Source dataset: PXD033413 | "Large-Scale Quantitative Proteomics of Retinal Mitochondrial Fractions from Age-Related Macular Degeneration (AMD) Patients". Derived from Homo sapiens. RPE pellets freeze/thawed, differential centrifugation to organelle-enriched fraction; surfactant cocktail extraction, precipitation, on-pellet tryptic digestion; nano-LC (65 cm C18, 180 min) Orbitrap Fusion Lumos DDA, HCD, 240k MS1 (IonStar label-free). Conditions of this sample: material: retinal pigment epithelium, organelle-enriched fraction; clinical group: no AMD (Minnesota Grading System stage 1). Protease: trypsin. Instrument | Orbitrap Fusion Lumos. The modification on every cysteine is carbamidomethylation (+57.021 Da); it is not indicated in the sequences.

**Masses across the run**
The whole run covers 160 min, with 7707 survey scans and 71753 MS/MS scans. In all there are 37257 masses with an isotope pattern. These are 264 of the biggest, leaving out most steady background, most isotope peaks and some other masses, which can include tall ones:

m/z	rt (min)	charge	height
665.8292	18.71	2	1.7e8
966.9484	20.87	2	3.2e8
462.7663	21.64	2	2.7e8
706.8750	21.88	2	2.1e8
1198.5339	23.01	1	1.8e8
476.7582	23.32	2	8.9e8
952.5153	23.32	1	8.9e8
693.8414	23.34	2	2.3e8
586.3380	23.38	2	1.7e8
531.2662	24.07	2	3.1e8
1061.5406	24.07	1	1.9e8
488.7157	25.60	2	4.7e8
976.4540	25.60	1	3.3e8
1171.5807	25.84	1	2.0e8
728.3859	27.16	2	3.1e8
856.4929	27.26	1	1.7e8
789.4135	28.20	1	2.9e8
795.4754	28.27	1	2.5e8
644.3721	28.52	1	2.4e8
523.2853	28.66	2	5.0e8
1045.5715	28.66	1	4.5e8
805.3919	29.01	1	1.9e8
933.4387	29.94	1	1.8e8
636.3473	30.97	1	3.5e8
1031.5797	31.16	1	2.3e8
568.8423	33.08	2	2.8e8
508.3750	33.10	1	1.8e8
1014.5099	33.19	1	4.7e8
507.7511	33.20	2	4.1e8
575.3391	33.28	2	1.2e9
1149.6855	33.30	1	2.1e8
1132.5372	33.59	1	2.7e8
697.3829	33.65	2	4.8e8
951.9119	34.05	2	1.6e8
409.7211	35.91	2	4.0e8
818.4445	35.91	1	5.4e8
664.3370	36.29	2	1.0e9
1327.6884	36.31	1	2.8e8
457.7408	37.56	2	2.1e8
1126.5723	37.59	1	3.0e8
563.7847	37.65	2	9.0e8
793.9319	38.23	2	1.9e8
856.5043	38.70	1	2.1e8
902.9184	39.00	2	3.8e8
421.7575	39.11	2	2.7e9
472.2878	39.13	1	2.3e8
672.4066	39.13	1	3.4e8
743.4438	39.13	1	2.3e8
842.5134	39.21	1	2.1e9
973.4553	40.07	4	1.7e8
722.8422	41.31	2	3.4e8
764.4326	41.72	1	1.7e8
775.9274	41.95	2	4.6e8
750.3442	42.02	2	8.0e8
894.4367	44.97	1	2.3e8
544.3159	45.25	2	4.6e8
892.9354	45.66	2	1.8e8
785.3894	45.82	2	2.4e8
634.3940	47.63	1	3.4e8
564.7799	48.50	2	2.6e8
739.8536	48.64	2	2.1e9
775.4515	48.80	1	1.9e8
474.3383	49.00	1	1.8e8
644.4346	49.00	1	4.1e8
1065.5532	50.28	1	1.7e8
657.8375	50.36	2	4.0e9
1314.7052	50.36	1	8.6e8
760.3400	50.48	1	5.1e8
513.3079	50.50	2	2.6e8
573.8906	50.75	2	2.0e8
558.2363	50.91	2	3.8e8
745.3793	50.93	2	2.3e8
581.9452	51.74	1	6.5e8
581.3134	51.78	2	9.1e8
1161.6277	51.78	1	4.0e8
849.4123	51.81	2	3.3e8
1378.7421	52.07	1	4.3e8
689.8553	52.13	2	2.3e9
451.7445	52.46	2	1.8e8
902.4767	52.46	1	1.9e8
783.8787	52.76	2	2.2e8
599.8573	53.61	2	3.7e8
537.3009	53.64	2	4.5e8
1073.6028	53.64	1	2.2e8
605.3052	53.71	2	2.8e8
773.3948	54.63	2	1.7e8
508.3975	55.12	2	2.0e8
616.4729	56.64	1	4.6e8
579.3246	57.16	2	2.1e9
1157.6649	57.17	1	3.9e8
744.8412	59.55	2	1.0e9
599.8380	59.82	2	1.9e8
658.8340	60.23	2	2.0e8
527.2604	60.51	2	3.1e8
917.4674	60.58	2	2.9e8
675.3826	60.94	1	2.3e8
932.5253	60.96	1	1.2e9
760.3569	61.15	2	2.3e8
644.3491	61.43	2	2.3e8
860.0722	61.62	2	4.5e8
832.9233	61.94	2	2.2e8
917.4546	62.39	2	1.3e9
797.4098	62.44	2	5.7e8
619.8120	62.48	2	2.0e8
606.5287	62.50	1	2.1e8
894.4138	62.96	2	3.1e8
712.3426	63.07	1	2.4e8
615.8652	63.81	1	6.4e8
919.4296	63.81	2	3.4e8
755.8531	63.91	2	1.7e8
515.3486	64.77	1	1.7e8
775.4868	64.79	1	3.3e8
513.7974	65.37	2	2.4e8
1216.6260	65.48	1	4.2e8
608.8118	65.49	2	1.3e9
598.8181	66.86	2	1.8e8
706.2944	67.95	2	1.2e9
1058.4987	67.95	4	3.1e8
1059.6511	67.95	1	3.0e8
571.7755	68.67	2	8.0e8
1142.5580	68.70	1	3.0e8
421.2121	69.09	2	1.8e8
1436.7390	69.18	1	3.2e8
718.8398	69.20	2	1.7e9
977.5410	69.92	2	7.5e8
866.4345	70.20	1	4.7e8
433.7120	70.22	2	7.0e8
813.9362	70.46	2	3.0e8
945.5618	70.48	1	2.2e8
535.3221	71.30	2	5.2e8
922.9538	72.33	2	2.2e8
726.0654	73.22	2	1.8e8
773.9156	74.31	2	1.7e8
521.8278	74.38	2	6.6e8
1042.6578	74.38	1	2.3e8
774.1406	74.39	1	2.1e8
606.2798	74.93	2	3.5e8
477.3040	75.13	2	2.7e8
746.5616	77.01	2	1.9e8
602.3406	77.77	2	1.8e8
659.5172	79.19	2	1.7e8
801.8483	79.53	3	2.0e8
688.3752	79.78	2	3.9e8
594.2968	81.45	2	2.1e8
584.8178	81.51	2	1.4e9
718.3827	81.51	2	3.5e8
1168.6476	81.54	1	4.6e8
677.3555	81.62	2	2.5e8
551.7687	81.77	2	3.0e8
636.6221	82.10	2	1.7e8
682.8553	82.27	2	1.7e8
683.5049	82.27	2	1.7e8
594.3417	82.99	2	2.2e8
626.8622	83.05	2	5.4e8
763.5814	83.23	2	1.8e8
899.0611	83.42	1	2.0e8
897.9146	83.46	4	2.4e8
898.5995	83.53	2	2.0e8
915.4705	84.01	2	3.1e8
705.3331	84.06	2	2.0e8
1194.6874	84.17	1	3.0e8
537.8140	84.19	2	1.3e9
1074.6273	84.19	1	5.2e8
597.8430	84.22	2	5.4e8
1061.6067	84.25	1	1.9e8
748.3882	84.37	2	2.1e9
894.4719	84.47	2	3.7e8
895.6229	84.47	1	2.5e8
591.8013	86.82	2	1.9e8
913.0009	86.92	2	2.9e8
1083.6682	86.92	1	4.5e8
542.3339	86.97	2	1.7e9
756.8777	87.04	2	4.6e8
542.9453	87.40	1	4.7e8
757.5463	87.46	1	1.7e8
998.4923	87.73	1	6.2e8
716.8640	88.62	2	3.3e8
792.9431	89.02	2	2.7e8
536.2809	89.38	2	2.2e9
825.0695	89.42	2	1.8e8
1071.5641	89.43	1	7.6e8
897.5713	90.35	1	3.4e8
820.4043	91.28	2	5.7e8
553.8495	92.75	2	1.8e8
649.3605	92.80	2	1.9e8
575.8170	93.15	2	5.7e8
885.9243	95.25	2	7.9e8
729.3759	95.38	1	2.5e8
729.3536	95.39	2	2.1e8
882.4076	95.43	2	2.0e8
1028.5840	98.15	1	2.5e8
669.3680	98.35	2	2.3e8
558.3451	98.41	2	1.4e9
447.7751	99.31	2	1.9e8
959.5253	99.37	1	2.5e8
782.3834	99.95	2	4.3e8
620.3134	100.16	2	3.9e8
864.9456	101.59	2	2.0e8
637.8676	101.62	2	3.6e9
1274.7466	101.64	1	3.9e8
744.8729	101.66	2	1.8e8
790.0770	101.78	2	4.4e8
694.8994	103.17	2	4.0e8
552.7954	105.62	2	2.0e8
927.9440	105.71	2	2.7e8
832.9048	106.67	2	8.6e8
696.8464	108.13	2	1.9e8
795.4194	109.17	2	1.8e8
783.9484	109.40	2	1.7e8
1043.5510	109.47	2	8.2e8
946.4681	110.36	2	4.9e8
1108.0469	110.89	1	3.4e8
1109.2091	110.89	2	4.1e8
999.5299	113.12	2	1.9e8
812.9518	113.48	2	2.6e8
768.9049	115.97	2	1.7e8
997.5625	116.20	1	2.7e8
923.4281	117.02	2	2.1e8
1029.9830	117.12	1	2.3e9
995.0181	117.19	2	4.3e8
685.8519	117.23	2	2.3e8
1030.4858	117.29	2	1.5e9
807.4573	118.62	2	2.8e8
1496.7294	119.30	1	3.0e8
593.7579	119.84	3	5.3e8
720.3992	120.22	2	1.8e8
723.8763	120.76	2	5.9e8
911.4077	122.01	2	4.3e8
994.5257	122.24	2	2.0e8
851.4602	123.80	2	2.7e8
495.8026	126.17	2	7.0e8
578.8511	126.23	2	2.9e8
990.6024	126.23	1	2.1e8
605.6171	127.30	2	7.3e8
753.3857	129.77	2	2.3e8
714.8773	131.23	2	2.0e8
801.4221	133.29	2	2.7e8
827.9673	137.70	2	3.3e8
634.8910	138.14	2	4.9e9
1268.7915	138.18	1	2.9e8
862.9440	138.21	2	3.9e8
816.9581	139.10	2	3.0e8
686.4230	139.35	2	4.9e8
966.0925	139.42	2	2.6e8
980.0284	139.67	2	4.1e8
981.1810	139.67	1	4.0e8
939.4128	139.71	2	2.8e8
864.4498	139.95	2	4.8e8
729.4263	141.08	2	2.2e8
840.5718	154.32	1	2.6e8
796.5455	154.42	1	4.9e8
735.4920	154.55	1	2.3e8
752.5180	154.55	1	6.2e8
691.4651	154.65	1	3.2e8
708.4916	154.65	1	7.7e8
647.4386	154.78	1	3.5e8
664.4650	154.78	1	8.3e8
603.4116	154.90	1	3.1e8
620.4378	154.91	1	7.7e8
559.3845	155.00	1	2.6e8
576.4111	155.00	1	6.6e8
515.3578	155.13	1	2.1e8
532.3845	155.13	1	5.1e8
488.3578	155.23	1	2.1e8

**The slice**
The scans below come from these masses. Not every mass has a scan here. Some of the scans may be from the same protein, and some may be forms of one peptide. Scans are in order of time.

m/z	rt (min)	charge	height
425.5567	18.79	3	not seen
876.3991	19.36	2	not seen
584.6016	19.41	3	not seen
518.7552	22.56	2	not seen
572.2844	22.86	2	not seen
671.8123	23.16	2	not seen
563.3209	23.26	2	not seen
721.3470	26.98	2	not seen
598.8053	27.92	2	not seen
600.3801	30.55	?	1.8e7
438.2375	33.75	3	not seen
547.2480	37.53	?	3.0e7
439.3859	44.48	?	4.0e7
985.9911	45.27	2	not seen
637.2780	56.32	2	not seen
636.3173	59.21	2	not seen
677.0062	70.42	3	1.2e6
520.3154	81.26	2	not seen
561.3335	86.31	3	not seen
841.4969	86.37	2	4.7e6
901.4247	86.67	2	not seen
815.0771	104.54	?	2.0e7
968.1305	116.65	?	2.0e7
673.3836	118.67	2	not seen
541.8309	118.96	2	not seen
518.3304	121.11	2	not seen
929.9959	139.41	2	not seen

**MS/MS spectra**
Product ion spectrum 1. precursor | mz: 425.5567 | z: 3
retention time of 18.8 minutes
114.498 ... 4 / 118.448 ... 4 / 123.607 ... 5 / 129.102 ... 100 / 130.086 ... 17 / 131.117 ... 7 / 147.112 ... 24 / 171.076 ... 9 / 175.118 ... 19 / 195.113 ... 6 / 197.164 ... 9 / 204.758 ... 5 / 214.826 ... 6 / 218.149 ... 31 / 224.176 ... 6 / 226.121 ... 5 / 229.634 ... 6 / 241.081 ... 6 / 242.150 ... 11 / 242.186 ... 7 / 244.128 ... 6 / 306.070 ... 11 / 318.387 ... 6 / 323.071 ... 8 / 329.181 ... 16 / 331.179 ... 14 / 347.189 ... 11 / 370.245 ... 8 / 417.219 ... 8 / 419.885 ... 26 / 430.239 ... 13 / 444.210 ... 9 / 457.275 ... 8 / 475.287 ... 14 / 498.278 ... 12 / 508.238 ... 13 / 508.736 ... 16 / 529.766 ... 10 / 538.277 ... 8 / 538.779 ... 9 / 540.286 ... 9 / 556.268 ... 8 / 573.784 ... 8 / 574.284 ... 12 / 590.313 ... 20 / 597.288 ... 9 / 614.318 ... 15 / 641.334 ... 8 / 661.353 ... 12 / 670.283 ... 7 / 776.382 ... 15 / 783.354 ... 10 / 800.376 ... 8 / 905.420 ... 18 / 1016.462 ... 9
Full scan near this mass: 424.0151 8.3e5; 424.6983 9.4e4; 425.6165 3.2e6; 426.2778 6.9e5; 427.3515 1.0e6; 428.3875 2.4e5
Ranked matches:
1. KLQEDADKEAK: 99%
Peak assignments: 129.102 y1-H2O, 130.086 y1-NH3, 147.112 y1, 218.149 y2, 224.176 b2-H2O, 229.634 y4-NH3^2+, 242.150 int LQ, 242.186 b2, 244.128 int DK, 329.181 y3-H2O, 331.179 y6^2+, 347.189 y3, 370.245 b3, 419.885 precursor-NH3^3+, 444.210 y8-H2O^2+, 457.275 y4-H2O, 475.287 y4, 508.238 y9-H2O^2+, 508.736 y9-H2O^2+ isotope, 556.268 b10-NH3^2+, 573.784 y10^2+, 574.284 y10^2+ isotope, 590.313 y5, 597.288 b5-NH3, 614.318 b5, 661.353 y6, 776.382 y7, 783.354 b7-NH3, 800.376 b7, 905.420 y8

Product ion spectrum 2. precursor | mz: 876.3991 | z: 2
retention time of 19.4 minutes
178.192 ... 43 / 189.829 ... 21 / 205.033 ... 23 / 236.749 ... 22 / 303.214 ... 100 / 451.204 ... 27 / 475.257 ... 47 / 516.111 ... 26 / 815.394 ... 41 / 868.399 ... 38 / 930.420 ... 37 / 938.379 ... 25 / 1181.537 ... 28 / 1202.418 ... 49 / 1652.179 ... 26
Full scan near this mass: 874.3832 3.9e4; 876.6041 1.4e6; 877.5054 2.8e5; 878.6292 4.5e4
Ranked matches:
1. PASVSENHDAGPDGDKR: 90%
Peak assignments: 303.214 y2, 475.257 y4, 815.394 y8, 930.420 y9, 1181.537 y11

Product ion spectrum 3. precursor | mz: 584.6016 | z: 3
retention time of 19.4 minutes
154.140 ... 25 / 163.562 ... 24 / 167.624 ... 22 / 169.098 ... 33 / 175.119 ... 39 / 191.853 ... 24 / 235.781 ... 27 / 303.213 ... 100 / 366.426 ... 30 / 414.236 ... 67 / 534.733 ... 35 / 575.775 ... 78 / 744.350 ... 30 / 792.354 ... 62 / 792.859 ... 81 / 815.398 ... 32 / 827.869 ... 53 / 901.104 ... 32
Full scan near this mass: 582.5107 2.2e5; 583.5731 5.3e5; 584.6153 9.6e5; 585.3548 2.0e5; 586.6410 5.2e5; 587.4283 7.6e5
Ranked matches:
1. PASVSENHDAGPDGDKR: 90%
Peak assignments: 169.098 b2, 175.119 y1, 303.213 y2, 744.350 y7, 792.354 y15^2+, 792.859 y15^2+ isotope, 815.398 y8, 827.869 y16^2+

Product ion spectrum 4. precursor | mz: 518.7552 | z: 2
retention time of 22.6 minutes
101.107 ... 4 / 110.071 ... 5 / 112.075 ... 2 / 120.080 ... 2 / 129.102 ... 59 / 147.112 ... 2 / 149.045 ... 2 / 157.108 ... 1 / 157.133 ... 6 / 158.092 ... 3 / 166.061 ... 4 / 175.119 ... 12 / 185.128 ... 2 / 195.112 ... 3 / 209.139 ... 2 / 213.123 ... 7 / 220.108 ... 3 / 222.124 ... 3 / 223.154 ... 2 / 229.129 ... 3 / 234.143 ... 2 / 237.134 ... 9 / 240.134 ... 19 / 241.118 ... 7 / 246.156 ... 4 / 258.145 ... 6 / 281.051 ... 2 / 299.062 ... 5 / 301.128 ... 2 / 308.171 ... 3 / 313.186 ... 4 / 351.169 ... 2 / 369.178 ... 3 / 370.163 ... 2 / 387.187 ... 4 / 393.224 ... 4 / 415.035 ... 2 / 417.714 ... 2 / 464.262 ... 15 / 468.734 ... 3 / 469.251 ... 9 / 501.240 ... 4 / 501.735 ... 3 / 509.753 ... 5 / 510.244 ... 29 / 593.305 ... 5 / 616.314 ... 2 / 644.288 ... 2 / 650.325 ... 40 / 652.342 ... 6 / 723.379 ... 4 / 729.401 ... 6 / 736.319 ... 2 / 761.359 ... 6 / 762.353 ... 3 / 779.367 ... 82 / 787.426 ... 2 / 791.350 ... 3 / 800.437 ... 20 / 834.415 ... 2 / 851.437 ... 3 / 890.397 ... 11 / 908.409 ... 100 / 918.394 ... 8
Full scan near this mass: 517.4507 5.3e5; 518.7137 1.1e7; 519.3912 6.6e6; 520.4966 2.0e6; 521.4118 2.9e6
Ranked matches:
1. KEEGEAFAR: 99%
Peak assignments: 101.107 a1, 120.080 imm. F, 157.108 y1-H2O, 158.092 y1-NH3, 175.119 y1, 229.129 y2-NH3, 240.134 b2-H2O, 241.118 b2-NH3, 246.156 y2, 258.145 b2, 369.178 b3-H2O, 370.163 b3-NH3, 387.187 b3, 393.224 y3, 464.262 y4, 509.753 precursor-H2O^2+, 510.244 precursor-NH3^2+, 593.305 y5, 644.288 b6, 650.325 y6, 761.359 y7-H2O, 779.367 y7, 791.350 b7, 890.397 y8-H2O, 908.409 y8
Probably co-isolated: ALQAPHSPSK (2+), giving 147.112 y1, 185.128 b2, 234.143 y2, 313.186 b3, 652.342 y6, 723.379 y7, 851.437 y8

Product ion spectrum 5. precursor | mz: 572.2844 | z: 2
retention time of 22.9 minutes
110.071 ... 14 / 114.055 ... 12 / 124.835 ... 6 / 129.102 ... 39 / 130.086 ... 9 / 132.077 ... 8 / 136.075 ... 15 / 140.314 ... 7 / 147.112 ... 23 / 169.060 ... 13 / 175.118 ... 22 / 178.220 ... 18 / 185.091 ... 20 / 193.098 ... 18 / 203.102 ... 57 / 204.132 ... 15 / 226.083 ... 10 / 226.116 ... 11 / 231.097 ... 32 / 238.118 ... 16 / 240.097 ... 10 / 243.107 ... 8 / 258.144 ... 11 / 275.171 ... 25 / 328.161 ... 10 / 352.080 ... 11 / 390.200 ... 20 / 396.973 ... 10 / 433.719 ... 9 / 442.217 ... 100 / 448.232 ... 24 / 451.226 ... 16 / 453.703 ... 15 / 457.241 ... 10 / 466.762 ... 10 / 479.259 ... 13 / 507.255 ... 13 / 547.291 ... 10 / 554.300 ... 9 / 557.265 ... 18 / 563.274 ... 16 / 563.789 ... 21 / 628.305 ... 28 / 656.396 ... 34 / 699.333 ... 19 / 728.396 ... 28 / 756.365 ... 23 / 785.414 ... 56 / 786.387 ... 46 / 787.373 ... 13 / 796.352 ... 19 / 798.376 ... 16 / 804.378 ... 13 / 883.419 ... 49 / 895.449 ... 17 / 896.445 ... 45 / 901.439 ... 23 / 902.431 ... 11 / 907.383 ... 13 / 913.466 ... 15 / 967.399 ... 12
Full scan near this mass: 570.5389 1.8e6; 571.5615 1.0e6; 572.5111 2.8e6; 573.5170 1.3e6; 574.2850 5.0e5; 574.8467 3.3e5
Ranked matches:
1. TEQGPQIDQK: 99%
Peak assignments: 129.102 y1-H2O, 130.086 y1-NH3, 147.112 y1, 203.102 a2, 231.097 b2, 258.144 y2-NH3, 275.171 y2, 390.200 y3, 448.232 y8-H2O^2+, 457.241 y8^2+, 563.274 precursor-H2O^2+, 728.396 y6, 785.414 y7, 895.449 y8-H2O, 896.445 y8-NH3, 913.466 y8

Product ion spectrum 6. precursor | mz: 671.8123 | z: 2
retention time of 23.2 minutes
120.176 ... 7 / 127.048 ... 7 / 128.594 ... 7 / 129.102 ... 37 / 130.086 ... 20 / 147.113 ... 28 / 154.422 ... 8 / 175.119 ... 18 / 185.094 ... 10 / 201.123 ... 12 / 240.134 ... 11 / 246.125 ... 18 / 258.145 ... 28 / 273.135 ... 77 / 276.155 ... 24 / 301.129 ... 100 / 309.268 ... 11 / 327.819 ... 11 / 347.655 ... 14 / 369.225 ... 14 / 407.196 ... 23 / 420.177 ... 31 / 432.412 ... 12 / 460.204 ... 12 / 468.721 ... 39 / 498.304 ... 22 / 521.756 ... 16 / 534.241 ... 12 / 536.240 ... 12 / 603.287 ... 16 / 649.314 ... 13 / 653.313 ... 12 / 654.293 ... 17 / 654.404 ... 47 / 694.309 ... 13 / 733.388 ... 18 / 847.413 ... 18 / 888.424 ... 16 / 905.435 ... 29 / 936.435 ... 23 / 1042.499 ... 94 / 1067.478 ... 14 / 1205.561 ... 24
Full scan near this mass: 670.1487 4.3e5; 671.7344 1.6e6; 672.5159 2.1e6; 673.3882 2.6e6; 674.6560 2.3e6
Ranked matches:
1. HYHQQIEMEK: 99%
Peak assignments: 129.102 y1-H2O, 130.086 y1-NH3, 147.113 y1, 258.145 y2-H2O, 273.135 a2, 276.155 y2, 301.129 b2, 347.655 b5^2+, 407.196 y3, 420.177 b3-H2O, 460.204 b7-NH3^2+, 468.721 b7^2+, 521.756 y8^2+, 534.241 b8^2+, 536.240 y4, 603.287 y9^2+, 649.314 y5, 694.309 b5, 888.424 y7-NH3, 905.435 y7, 936.435 b7, 1042.499 y8, 1067.478 b8, 1205.561 y9

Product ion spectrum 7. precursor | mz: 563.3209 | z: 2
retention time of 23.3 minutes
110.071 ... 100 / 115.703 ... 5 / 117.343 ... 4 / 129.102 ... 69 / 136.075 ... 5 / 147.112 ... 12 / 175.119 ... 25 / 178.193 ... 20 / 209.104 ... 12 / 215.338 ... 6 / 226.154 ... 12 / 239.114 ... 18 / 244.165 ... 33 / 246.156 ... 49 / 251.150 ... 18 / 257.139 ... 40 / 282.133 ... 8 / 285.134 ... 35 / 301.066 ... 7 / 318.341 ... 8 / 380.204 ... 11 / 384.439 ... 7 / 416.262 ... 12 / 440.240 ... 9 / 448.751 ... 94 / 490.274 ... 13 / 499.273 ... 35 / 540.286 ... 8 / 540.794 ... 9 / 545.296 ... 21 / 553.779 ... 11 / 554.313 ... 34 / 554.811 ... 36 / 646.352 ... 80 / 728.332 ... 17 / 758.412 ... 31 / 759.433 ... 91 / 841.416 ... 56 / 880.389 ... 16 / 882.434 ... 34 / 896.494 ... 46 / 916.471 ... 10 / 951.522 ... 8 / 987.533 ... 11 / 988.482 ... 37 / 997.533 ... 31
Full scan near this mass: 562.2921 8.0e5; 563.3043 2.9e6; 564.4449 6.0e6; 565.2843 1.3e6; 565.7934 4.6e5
Ranked matches:
1. KTHLTELQR: 99%
Peak assignments: 110.071 imm. H, 175.119 y1, 239.114 int TH, 251.150 int HL, 416.262 y3, 440.240 y7-NH3^2+, 448.751 y7^2+, 490.274 y8-H2O^2+, 499.273 y8^2+, 545.296 y4, 554.313 precursor-H2O^2+, 554.811 precursor-NH3^2+, 646.352 y5, 759.433 y6, 896.494 y7, 951.522 b8, 997.533 y8

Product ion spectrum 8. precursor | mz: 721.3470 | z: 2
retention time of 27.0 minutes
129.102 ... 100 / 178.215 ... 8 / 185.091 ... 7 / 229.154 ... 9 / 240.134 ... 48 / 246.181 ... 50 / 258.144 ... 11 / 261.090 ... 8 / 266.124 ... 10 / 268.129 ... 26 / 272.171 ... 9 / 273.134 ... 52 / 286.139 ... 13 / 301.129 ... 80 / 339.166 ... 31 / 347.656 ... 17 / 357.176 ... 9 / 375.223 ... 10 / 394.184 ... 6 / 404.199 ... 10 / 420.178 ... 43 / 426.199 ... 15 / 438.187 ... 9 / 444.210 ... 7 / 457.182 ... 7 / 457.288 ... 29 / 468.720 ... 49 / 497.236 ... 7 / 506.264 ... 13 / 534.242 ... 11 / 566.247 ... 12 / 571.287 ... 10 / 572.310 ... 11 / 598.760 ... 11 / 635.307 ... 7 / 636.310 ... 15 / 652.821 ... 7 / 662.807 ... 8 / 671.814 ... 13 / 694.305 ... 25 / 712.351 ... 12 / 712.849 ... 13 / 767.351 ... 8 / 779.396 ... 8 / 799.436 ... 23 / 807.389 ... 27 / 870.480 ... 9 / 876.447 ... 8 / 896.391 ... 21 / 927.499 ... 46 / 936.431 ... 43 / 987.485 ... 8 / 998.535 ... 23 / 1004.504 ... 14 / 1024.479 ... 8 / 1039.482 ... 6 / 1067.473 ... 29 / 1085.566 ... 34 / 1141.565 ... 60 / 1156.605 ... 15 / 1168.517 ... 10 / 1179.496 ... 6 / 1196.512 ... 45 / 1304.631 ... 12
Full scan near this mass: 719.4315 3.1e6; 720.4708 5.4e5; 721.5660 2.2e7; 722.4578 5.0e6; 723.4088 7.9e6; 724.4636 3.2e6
Relative to scan 6, this peptide measures about 99.07 Da heavier. Recurring here: that scan's b2, b5, b5^2+, b7, b7^2+, b8 and b8^2+. Shifted by that mass: scan 6's y1 to 246.181 (y2 here), y2 to 375.223 (y3 here), y3 to 506.264 (y4 here), y4 to 635.307 (y5 here), y7 to 1004.504 (y8 here).
Ranked matches:
1. HYHQQIEMEKV: 99%
Peak assignments: 229.154 y2-NH3, 240.134 int EK-H2O, 246.181 y2, 258.144 int EK, 261.090 int EM, 266.124 int HQ, 273.134 a2, 301.129 b2, 347.656 b5^2+, 375.223 y3, 394.184 int HQQ, 404.199 b6^2+, 420.178 b3-H2O, 438.187 b3, 468.720 b7^2+, 506.264 y4, 534.242 b8^2+, 566.247 b4, 571.287 y9^2+, 598.760 b9^2+, 635.307 y5, 652.821 y10^2+, 662.807 b10^2+, 694.305 b5, 779.396 a6, 807.389 b6, 876.447 y7, 936.431 b7, 987.485 y8-NH3, 1004.504 y8, 1039.482 a8, 1067.473 b8, 1141.565 y9, 1168.517 a9, 1179.496 b9-NH3, 1196.512 b9, 1304.631 y10

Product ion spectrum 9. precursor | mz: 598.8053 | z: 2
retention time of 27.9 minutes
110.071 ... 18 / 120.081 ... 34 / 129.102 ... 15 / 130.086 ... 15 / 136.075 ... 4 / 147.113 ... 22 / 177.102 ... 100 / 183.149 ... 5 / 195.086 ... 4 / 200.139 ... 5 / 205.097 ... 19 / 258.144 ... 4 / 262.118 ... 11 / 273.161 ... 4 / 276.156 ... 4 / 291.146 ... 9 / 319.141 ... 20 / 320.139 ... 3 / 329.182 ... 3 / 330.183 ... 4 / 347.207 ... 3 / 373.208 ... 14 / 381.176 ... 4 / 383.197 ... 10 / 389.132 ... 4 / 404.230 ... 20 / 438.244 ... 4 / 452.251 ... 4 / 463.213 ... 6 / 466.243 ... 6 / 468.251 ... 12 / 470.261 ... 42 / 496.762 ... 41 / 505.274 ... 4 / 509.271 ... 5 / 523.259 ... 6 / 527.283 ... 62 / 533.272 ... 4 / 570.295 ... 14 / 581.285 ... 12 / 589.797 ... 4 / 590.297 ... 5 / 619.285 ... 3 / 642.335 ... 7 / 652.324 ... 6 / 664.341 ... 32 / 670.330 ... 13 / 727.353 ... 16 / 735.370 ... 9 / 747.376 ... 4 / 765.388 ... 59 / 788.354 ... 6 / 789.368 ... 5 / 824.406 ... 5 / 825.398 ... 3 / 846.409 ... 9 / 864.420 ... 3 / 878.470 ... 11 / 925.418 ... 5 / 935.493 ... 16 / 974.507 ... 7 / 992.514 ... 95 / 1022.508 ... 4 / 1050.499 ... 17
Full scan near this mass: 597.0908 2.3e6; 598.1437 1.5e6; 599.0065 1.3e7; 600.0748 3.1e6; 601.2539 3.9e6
Ranked matches:
1. GFGGITHGPPEK: 99%
Peak assignments: 110.071 imm. H, 120.081 imm. F, 129.102 y1-H2O, 130.086 y1-NH3, 147.113 y1, 177.102 a2, 195.086 int HG, 205.097 b2, 258.144 y2-H2O, 262.118 b3, 276.156 y2, 291.146 a4, 319.141 b4, 329.182 int GGIT, 373.208 y3, 381.176 int GPPE, 383.197 y7^2+, 452.251 y4-H2O, 468.251 y9^2+, 470.261 y4, 496.762 y10^2+, 505.274 a6, 509.271 y5-H2O, 527.283 y5, 533.272 b6, 570.295 y11^2+, 589.797 precursor-H2O^2+, 590.297 precursor-NH3^2+, 642.335 a7, 652.324 b7-H2O, 664.341 y6, 670.330 b7, 727.353 b8, 747.376 y7-H2O, 765.388 y7, 824.406 b9, 878.470 y8, 935.493 y9, 974.507 y10-H2O, 992.514 y10, 1022.508 a11, 1050.499 b11

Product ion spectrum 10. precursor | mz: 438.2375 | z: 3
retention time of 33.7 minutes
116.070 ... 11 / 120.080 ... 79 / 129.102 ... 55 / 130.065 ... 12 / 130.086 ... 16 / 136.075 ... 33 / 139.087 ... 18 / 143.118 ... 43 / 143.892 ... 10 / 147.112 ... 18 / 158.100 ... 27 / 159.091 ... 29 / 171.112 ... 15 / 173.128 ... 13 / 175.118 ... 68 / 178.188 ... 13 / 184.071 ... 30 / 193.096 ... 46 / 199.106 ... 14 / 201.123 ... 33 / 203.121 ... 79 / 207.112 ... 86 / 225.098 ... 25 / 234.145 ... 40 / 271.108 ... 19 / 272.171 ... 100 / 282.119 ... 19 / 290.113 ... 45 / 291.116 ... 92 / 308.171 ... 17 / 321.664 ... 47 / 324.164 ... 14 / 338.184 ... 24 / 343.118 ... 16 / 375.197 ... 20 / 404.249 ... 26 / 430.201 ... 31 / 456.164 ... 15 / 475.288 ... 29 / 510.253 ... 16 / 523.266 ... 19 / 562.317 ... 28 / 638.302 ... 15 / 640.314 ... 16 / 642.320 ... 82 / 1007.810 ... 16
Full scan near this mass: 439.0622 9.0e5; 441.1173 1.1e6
Ranked matches:
1. ISHVWQSAGISK: 99%
Peak assignments: 129.102 y1-H2O, 130.086 y1-NH3, 147.112 y1, 159.091 imm. W, 173.128 a2, 201.123 b2, 234.145 y2, 338.184 b3, 404.249 y4, 475.288 y5, 562.317 y6

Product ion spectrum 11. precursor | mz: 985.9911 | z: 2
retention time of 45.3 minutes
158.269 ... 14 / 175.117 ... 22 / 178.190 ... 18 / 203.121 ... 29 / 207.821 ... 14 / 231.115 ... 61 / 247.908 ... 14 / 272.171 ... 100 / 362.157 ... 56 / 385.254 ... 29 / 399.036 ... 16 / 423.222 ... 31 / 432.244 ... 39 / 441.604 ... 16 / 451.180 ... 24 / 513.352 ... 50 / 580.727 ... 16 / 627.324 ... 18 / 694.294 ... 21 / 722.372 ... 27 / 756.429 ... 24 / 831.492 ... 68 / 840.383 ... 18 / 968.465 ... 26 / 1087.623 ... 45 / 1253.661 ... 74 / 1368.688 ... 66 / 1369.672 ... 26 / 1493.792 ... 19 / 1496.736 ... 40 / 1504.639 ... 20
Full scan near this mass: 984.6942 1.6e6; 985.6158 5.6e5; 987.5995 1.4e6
Ranked matches:
1. MVMIQDGPQNTGADKPLR: 99%
Peak assignments: 175.117 y1, 203.121 a2, 231.115 b2, 362.157 b3, 385.254 y3, 513.352 y4, 627.324 y12^2+, 756.429 y7, 1253.661 y12, 1368.688 y13, 1496.736 y14

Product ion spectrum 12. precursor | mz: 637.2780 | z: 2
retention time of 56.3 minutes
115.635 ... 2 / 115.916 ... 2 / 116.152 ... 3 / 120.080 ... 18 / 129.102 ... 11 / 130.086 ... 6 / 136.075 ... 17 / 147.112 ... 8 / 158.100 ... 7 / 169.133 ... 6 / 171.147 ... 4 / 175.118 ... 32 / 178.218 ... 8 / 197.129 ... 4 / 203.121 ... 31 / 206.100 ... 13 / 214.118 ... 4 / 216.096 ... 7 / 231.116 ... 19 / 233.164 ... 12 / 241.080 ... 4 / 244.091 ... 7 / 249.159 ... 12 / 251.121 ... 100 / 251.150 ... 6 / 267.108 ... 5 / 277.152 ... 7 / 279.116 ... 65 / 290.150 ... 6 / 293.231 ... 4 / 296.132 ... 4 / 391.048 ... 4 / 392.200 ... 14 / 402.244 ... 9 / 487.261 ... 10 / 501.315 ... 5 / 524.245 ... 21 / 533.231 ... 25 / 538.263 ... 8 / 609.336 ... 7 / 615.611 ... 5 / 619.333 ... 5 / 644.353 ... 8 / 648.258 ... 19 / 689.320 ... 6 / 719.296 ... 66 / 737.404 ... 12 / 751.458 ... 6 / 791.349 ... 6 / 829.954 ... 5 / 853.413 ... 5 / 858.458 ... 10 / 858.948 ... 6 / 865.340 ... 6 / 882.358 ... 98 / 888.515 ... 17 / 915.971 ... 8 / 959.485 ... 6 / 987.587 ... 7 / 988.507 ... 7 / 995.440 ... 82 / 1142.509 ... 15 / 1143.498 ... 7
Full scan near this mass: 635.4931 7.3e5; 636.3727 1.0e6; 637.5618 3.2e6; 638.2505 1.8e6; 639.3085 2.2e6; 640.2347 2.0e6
Ranked matches:
1. MFLYADNEDR: 99%
Peak assignments: 120.080 imm. F, 136.075 imm. Y, 175.118 y1, 216.096 int NE-CO, 244.091 int NE, 249.159 int LY-CO, 251.121 a2, 277.152 int LY, 279.116 b2, 392.200 b3, 533.231 y4, 648.258 y5, 719.296 y6, 865.340 y7-NH3, 882.358 y7, 995.440 y8, 1142.509 y9

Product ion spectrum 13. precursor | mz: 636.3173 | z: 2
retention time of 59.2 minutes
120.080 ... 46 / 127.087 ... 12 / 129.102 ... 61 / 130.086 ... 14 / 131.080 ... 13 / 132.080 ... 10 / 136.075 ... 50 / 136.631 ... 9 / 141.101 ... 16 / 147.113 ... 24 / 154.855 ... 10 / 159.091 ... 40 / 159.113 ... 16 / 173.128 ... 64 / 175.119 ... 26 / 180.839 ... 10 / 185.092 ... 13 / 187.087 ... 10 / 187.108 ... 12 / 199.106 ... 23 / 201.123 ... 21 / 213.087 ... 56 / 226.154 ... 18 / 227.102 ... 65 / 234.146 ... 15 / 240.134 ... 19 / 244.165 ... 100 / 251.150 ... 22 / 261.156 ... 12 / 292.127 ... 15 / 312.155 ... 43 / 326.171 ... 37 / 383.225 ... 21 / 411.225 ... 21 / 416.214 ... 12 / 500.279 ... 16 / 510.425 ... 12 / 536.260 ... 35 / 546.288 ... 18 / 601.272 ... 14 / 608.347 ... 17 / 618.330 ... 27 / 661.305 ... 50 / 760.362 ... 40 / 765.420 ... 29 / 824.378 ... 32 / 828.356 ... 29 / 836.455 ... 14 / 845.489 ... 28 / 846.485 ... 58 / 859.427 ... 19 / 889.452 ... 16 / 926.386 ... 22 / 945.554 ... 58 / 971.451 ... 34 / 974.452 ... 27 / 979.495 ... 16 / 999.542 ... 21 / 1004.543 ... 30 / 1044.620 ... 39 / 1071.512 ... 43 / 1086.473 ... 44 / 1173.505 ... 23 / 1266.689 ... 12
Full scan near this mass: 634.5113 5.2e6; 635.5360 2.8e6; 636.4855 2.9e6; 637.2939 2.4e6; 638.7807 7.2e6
Ranked matches:
1. SLPDVVMNGDPK: 99%
Peak assignments: 129.102 y1-H2O, 130.086 y1-NH3, 147.113 y1, 173.128 a2, 201.123 b2, 226.154 y2-H2O, 244.165 y2, 312.155 int PDV, 326.171 int LPD, 411.225 int PDVV, 416.214 y4, 536.260 y10^2+, 661.305 y6, 760.362 y7, 859.427 y8, 974.452 y9, 1071.512 y10

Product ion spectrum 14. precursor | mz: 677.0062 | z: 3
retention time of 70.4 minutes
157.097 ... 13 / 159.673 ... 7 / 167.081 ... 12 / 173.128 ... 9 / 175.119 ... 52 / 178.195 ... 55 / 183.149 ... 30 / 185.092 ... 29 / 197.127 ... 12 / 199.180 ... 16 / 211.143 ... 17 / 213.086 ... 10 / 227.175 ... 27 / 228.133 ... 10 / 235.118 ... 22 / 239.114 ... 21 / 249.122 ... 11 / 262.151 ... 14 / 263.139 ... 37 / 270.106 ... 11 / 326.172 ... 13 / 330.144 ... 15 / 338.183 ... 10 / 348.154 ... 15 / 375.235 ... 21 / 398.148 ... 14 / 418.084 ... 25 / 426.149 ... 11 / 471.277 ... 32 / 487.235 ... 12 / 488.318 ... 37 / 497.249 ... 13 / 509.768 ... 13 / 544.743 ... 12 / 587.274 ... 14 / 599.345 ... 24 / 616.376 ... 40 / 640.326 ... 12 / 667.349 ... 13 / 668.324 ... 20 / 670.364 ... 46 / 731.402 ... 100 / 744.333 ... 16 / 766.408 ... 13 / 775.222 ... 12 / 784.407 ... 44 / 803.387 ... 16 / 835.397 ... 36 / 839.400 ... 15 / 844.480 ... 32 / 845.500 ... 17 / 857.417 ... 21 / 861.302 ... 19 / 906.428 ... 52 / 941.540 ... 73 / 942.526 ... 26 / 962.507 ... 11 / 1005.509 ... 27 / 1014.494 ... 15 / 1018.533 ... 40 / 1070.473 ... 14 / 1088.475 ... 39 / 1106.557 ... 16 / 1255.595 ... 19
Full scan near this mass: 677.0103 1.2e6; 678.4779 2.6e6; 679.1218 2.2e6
Ranked matches:
1. VKKDDEEEDPLDQLISR: 99%
Peak assignments: 175.119 y1, 211.143 b2-NH3, 262.151 y2, 326.172 int DPL, 375.235 y3, 471.277 y8^2+, 487.235 b8^2+, 488.318 y4, 544.743 b9^2+, 599.345 y5-NH3, 616.376 y5, 731.402 y6, 844.480 y7, 941.540 y8, 1070.473 b9-H2O, 1088.475 b9

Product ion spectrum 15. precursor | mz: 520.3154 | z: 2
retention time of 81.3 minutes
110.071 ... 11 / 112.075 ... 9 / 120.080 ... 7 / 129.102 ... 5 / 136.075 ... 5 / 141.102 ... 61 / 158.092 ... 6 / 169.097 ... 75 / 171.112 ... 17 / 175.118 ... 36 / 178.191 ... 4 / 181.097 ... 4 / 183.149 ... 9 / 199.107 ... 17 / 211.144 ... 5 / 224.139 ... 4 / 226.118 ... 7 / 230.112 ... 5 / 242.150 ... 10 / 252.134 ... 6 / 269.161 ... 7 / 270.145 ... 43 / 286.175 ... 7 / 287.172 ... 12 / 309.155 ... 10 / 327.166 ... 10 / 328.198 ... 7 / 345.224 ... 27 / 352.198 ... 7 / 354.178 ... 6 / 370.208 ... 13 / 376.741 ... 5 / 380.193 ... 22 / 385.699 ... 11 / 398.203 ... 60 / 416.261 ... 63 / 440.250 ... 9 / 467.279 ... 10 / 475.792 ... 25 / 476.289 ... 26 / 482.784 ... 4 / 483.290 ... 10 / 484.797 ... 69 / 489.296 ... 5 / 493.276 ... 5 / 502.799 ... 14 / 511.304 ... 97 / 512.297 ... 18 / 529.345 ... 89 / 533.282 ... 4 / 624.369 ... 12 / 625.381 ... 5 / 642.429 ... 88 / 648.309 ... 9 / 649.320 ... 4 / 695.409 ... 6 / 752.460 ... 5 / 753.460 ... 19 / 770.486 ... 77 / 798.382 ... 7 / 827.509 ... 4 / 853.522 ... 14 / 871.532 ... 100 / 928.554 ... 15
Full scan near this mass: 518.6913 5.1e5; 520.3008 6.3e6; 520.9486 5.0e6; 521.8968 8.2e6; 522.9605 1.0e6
Ranked matches: no confident match

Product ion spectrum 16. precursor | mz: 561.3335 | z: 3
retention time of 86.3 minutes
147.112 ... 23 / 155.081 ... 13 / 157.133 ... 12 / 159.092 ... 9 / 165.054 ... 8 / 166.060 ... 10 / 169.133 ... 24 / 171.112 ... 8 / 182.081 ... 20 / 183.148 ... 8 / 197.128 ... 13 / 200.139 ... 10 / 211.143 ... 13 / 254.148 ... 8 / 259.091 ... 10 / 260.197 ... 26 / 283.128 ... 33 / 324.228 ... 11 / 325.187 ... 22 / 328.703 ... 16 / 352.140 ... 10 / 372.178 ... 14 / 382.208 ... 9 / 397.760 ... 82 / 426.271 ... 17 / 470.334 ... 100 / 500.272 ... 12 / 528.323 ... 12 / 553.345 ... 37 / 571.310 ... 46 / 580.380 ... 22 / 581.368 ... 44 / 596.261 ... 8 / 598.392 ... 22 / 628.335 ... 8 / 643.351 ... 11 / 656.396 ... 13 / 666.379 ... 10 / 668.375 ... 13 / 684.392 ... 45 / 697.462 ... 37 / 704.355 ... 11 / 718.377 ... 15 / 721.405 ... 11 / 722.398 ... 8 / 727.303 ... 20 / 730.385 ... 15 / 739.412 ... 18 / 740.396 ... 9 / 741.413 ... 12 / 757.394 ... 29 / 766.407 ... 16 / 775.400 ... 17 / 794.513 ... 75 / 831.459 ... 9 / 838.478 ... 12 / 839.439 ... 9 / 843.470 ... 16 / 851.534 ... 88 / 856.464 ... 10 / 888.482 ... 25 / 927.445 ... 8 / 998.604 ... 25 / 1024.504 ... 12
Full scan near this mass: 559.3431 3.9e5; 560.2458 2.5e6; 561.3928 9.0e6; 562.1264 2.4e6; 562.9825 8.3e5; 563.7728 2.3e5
Ranked matches:
1. IAKEEIFGPVQPILK: 99%
Peak assignments: 147.112 y1, 155.081 int GP, 157.133 a2, 169.133 int PV-CO, 183.148 int PI-CO, 197.128 int PV, 200.139 int AK, 211.143 int PI, 254.148 int GPV, 259.091 int EE, 260.197 y2, 324.228 int PIL, 325.187 int PVQ, 372.178 int EEI, 382.208 int GPVQ, 397.760 y7^2+, 426.271 y8^2+, 470.334 y4, 500.272 int KEEI, 571.310 b5, 581.368 y5-NH3, 598.392 y5, 656.396 a6, 666.379 b6-H2O, 684.392 b6, 697.462 y6, 794.513 y7, 831.459 b7, 851.534 y8, 888.482 b8, 998.604 y9

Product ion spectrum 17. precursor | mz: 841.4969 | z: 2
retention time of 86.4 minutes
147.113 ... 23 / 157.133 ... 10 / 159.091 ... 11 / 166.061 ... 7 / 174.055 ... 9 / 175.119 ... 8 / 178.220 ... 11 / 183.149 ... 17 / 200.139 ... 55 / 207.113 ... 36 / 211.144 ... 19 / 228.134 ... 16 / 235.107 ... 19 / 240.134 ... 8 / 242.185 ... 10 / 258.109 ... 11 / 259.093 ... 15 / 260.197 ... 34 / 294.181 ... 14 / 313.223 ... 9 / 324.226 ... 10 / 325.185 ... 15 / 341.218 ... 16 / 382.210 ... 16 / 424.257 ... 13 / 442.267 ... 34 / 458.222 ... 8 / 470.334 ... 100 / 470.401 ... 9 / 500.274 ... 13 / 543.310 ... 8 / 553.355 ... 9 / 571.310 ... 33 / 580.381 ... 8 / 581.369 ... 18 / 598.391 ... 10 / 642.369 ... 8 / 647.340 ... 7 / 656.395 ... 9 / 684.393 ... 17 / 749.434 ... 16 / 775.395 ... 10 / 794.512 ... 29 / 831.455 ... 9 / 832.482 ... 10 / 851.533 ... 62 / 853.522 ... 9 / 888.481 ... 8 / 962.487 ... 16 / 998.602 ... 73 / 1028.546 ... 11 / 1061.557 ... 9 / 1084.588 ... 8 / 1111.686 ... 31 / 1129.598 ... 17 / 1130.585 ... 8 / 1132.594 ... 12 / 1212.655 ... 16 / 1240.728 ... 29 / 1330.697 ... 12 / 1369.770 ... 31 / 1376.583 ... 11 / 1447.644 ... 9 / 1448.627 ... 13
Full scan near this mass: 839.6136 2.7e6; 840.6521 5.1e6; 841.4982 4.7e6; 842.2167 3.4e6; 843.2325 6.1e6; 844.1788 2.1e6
Same neutral mass as scan 16, in a different charge state and at about the same time. Shared peaks include that scan's b8, y1, y2, y4, y5, y7, y8 and y9.
Ranked matches:
1. IAKEEIFGPVQPILK: 99%
Peak assignments: 147.113 y1, 157.133 a2, 183.149 int PI-CO, 200.139 int AK, 211.144 int PI, 228.134 int VQ, 242.185 y2-H2O, 259.093 int EE, 260.197 y2, 313.223 b3, 324.226 int PIL, 325.185 int PVQ, 382.210 int GPVQ, 424.257 b4-H2O, 442.267 b4, 458.222 int AKEE, 470.334 y4, 500.274 int KEEI, 543.310 a5, 571.310 b5, 581.369 y5-NH3, 598.391 y5, 656.395 a6, 684.393 b6, 749.434 y13^2+, 794.512 y7, 831.455 b7, 851.533 y8, 888.481 b8, 998.602 y9, 1111.686 y10, 1212.655 b11, 1240.728 y11, 1369.770 y12

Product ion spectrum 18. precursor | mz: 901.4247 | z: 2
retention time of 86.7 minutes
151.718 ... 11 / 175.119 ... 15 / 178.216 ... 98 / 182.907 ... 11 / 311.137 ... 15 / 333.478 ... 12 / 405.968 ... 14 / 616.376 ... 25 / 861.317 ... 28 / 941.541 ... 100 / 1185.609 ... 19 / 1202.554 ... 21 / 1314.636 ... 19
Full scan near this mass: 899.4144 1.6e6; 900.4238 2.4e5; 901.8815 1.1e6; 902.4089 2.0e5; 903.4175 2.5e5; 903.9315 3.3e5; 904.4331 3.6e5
Compared with scan 14, the neutral mass is about 227.16 Da lighter. The peaks in common include that scan's y1, y5 and y8. Moved by the same mass: that scan's b9 to 861.317 (b7 here).
Ranked matches:
1. KDDEEEDPLDQLISR: 90%
Peak assignments: 175.119 y1, 616.376 y5, 861.317 b7, 941.541 y8, 1185.609 y10

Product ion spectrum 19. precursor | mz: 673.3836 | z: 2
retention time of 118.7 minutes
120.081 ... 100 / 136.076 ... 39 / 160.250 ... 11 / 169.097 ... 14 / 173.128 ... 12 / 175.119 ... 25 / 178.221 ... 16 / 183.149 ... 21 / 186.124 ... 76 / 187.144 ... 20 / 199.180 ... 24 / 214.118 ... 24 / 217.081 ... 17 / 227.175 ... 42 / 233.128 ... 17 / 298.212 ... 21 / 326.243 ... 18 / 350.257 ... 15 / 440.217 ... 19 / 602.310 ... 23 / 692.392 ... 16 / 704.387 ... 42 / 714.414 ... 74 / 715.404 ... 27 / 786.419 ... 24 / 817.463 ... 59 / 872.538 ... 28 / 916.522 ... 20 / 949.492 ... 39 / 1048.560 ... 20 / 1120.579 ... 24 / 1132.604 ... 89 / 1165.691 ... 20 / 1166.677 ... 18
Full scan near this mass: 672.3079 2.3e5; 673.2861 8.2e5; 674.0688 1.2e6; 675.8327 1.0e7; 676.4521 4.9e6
Ranked matches:
1. LLAVYALPSWGR: 99%
Peak assignments: 136.076 imm. Y, 175.119 y1, 199.180 a2, 227.175 b2, 298.212 b3, 602.310 y5, 786.419 y7, 949.492 y8, 1048.560 y9

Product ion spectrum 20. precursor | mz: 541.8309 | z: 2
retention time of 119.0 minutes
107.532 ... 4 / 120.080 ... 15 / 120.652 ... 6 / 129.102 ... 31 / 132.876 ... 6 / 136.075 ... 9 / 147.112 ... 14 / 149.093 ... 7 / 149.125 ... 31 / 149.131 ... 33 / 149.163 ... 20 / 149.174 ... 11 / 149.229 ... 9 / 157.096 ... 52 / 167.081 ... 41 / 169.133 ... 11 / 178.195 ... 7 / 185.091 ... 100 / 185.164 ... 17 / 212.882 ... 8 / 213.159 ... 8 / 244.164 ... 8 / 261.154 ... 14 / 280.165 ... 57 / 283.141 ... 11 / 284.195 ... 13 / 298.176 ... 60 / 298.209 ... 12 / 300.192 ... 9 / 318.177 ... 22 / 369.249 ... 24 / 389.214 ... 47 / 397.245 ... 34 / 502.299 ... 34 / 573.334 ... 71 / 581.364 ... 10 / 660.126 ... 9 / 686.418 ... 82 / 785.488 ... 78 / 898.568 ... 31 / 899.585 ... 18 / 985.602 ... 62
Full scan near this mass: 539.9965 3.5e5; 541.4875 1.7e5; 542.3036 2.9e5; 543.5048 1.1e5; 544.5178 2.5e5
Ranked matches:
1. PSIVIALAGNK: 99%
Peak assignments: 129.102 y1-H2O, 147.112 y1, 157.096 a2, 167.081 b2-H2O, 185.091 b2, 185.164 int IV-CO, 213.159 int IV, 261.154 y2, 280.165 b3-H2O, 284.195 int VIA, 298.176 b3, 300.192 int SIV, 318.177 y3, 369.249 a4, 389.214 y4, 397.245 b4, 502.299 y5, 573.334 y6, 581.364 b6, 686.418 y7, 785.488 y8, 898.568 y9, 985.602 y10

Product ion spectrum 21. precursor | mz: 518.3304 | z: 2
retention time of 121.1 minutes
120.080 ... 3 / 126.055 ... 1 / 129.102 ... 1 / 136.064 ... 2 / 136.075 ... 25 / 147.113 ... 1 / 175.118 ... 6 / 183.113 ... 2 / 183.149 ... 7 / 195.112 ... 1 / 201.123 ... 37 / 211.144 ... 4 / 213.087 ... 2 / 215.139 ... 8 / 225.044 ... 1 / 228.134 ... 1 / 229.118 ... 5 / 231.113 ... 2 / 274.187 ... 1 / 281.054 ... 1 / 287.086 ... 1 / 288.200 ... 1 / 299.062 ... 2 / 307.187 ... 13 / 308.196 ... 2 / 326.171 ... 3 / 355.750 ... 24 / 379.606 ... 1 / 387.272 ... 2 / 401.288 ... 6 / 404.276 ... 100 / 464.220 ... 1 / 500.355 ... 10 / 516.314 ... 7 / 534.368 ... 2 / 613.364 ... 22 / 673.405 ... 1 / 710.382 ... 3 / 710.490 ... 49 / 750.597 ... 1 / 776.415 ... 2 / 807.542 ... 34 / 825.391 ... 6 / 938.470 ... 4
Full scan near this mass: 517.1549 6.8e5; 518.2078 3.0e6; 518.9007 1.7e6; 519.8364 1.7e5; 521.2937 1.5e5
Ranked matches:
1. DLPPILLVR: 99%
Peak assignments: 175.118 y1, 183.149 int LP-CO, 195.112 int PP, 201.123 a2, 211.144 int LP, 229.118 b2, 274.187 y2, 308.196 int LPP, 326.171 b3, 355.750 y6^2+, 387.272 y3, 404.276 y7^2+, 500.355 y4, 534.368 int PPILL, 710.490 y6, 807.542 y7

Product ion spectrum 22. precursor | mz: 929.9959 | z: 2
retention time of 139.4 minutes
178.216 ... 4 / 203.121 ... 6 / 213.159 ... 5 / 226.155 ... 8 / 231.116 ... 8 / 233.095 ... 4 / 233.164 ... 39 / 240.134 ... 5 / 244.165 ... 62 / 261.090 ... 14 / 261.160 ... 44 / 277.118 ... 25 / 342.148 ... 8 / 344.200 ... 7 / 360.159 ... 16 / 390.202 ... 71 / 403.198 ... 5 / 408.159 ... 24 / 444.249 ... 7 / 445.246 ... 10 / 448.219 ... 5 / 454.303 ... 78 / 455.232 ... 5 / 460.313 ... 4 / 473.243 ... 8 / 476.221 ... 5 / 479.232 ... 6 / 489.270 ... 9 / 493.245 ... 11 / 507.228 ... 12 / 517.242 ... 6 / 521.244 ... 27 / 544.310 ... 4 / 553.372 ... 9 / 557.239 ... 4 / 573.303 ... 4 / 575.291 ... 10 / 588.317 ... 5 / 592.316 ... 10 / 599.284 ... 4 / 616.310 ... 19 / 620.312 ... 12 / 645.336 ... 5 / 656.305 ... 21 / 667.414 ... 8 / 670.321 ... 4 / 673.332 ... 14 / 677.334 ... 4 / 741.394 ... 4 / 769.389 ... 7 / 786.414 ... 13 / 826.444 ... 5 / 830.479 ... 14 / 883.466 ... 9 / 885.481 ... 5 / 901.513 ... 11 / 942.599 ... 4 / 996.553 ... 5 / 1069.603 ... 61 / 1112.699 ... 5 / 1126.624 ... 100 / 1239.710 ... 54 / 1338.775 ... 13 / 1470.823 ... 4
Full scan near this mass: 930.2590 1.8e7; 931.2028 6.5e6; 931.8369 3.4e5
Ranked matches:
1. EGSGGSGGSAGLLQQILSLK: 60%
Peak assignments: 460.313 y4, 942.599 y8, 1112.699 y10
Probably co-isolated: LFEMVLGPAAYNVPLPK (2+), giving 244.165 y2, 261.160 b2, 390.202 b3, 454.303 y4, 521.244 b4, 553.372 y5, 620.312 b5, 667.414 y6, 830.479 y7, 901.513 y8, 1069.603 y10, 1126.624 y11, 1239.710 y12, 1338.775 y13

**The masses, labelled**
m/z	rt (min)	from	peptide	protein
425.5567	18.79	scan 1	KLQEDADKEAK	GNAT2
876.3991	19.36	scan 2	PASVSENHDAGPDGDKR	EPB41L1
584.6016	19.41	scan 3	PASVSENHDAGPDGDKR	EPB41L1
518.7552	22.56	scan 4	KEEGEAFAR	RAB2A
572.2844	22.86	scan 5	TEQGPQIDQK	ALDH1A3
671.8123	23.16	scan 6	HYHQQIEMEK	SUSD5
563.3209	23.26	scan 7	KTHLTELQR	OGDH
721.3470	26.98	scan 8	HYHQQIEMEKV	SUSD5
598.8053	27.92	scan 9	GFGGITHGPPEK	ACADVL
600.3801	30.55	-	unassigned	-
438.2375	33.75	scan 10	ISHVWQSAGISK	MERTK
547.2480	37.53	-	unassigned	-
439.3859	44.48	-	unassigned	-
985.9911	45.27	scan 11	MVMIQDGPQNTGADKPLR	FUBP1
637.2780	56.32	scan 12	MFLYADNEDR	VTA1
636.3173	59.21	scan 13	SLPDVVMNGDPK	NFS1
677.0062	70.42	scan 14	VKKDDEEEDPLDQLISR	COA4
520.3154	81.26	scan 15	unassigned	-
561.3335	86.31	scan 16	IAKEEIFGPVQPILK	ALDH1A3
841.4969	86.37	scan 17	IAKEEIFGPVQPILK	ALDH1A3
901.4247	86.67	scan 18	KDDEEEDPLDQLISR	COA4
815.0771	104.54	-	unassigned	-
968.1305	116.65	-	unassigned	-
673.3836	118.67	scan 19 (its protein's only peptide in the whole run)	LLAVYALPSWGR	RNF31 (rests on one peptide)
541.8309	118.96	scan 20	PSIVIALAGNK	RAB5B
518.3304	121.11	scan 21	DLPPILLVR	SLC12A2
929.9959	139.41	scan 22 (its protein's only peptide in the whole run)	EGSGGSGGSAGLLQQILSLK (uncertain)	TMEM170A, if the peptide is right (rests on one peptide)

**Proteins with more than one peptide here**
- Scans 5, 16 and 17: 2 peptides of Retinaldehyde dehydrogenase 3 (ALDH1A3, P47895). These scans cover residues 351-360 and 407-421 of its 512 residues.
- Scans 6 and 8: 2 peptides of Sushi domain-containing protein 5 (SUSD5, O60279). These scans cover residues 619-629 of its 629 residues.
- Scans 14 and 18: 2 peptides of Cytochrome c oxidase assembly factor 4 homolog, mitochondrial (COA4, Q9NYJ1). These scans cover residues 15-31 of its 87 residues.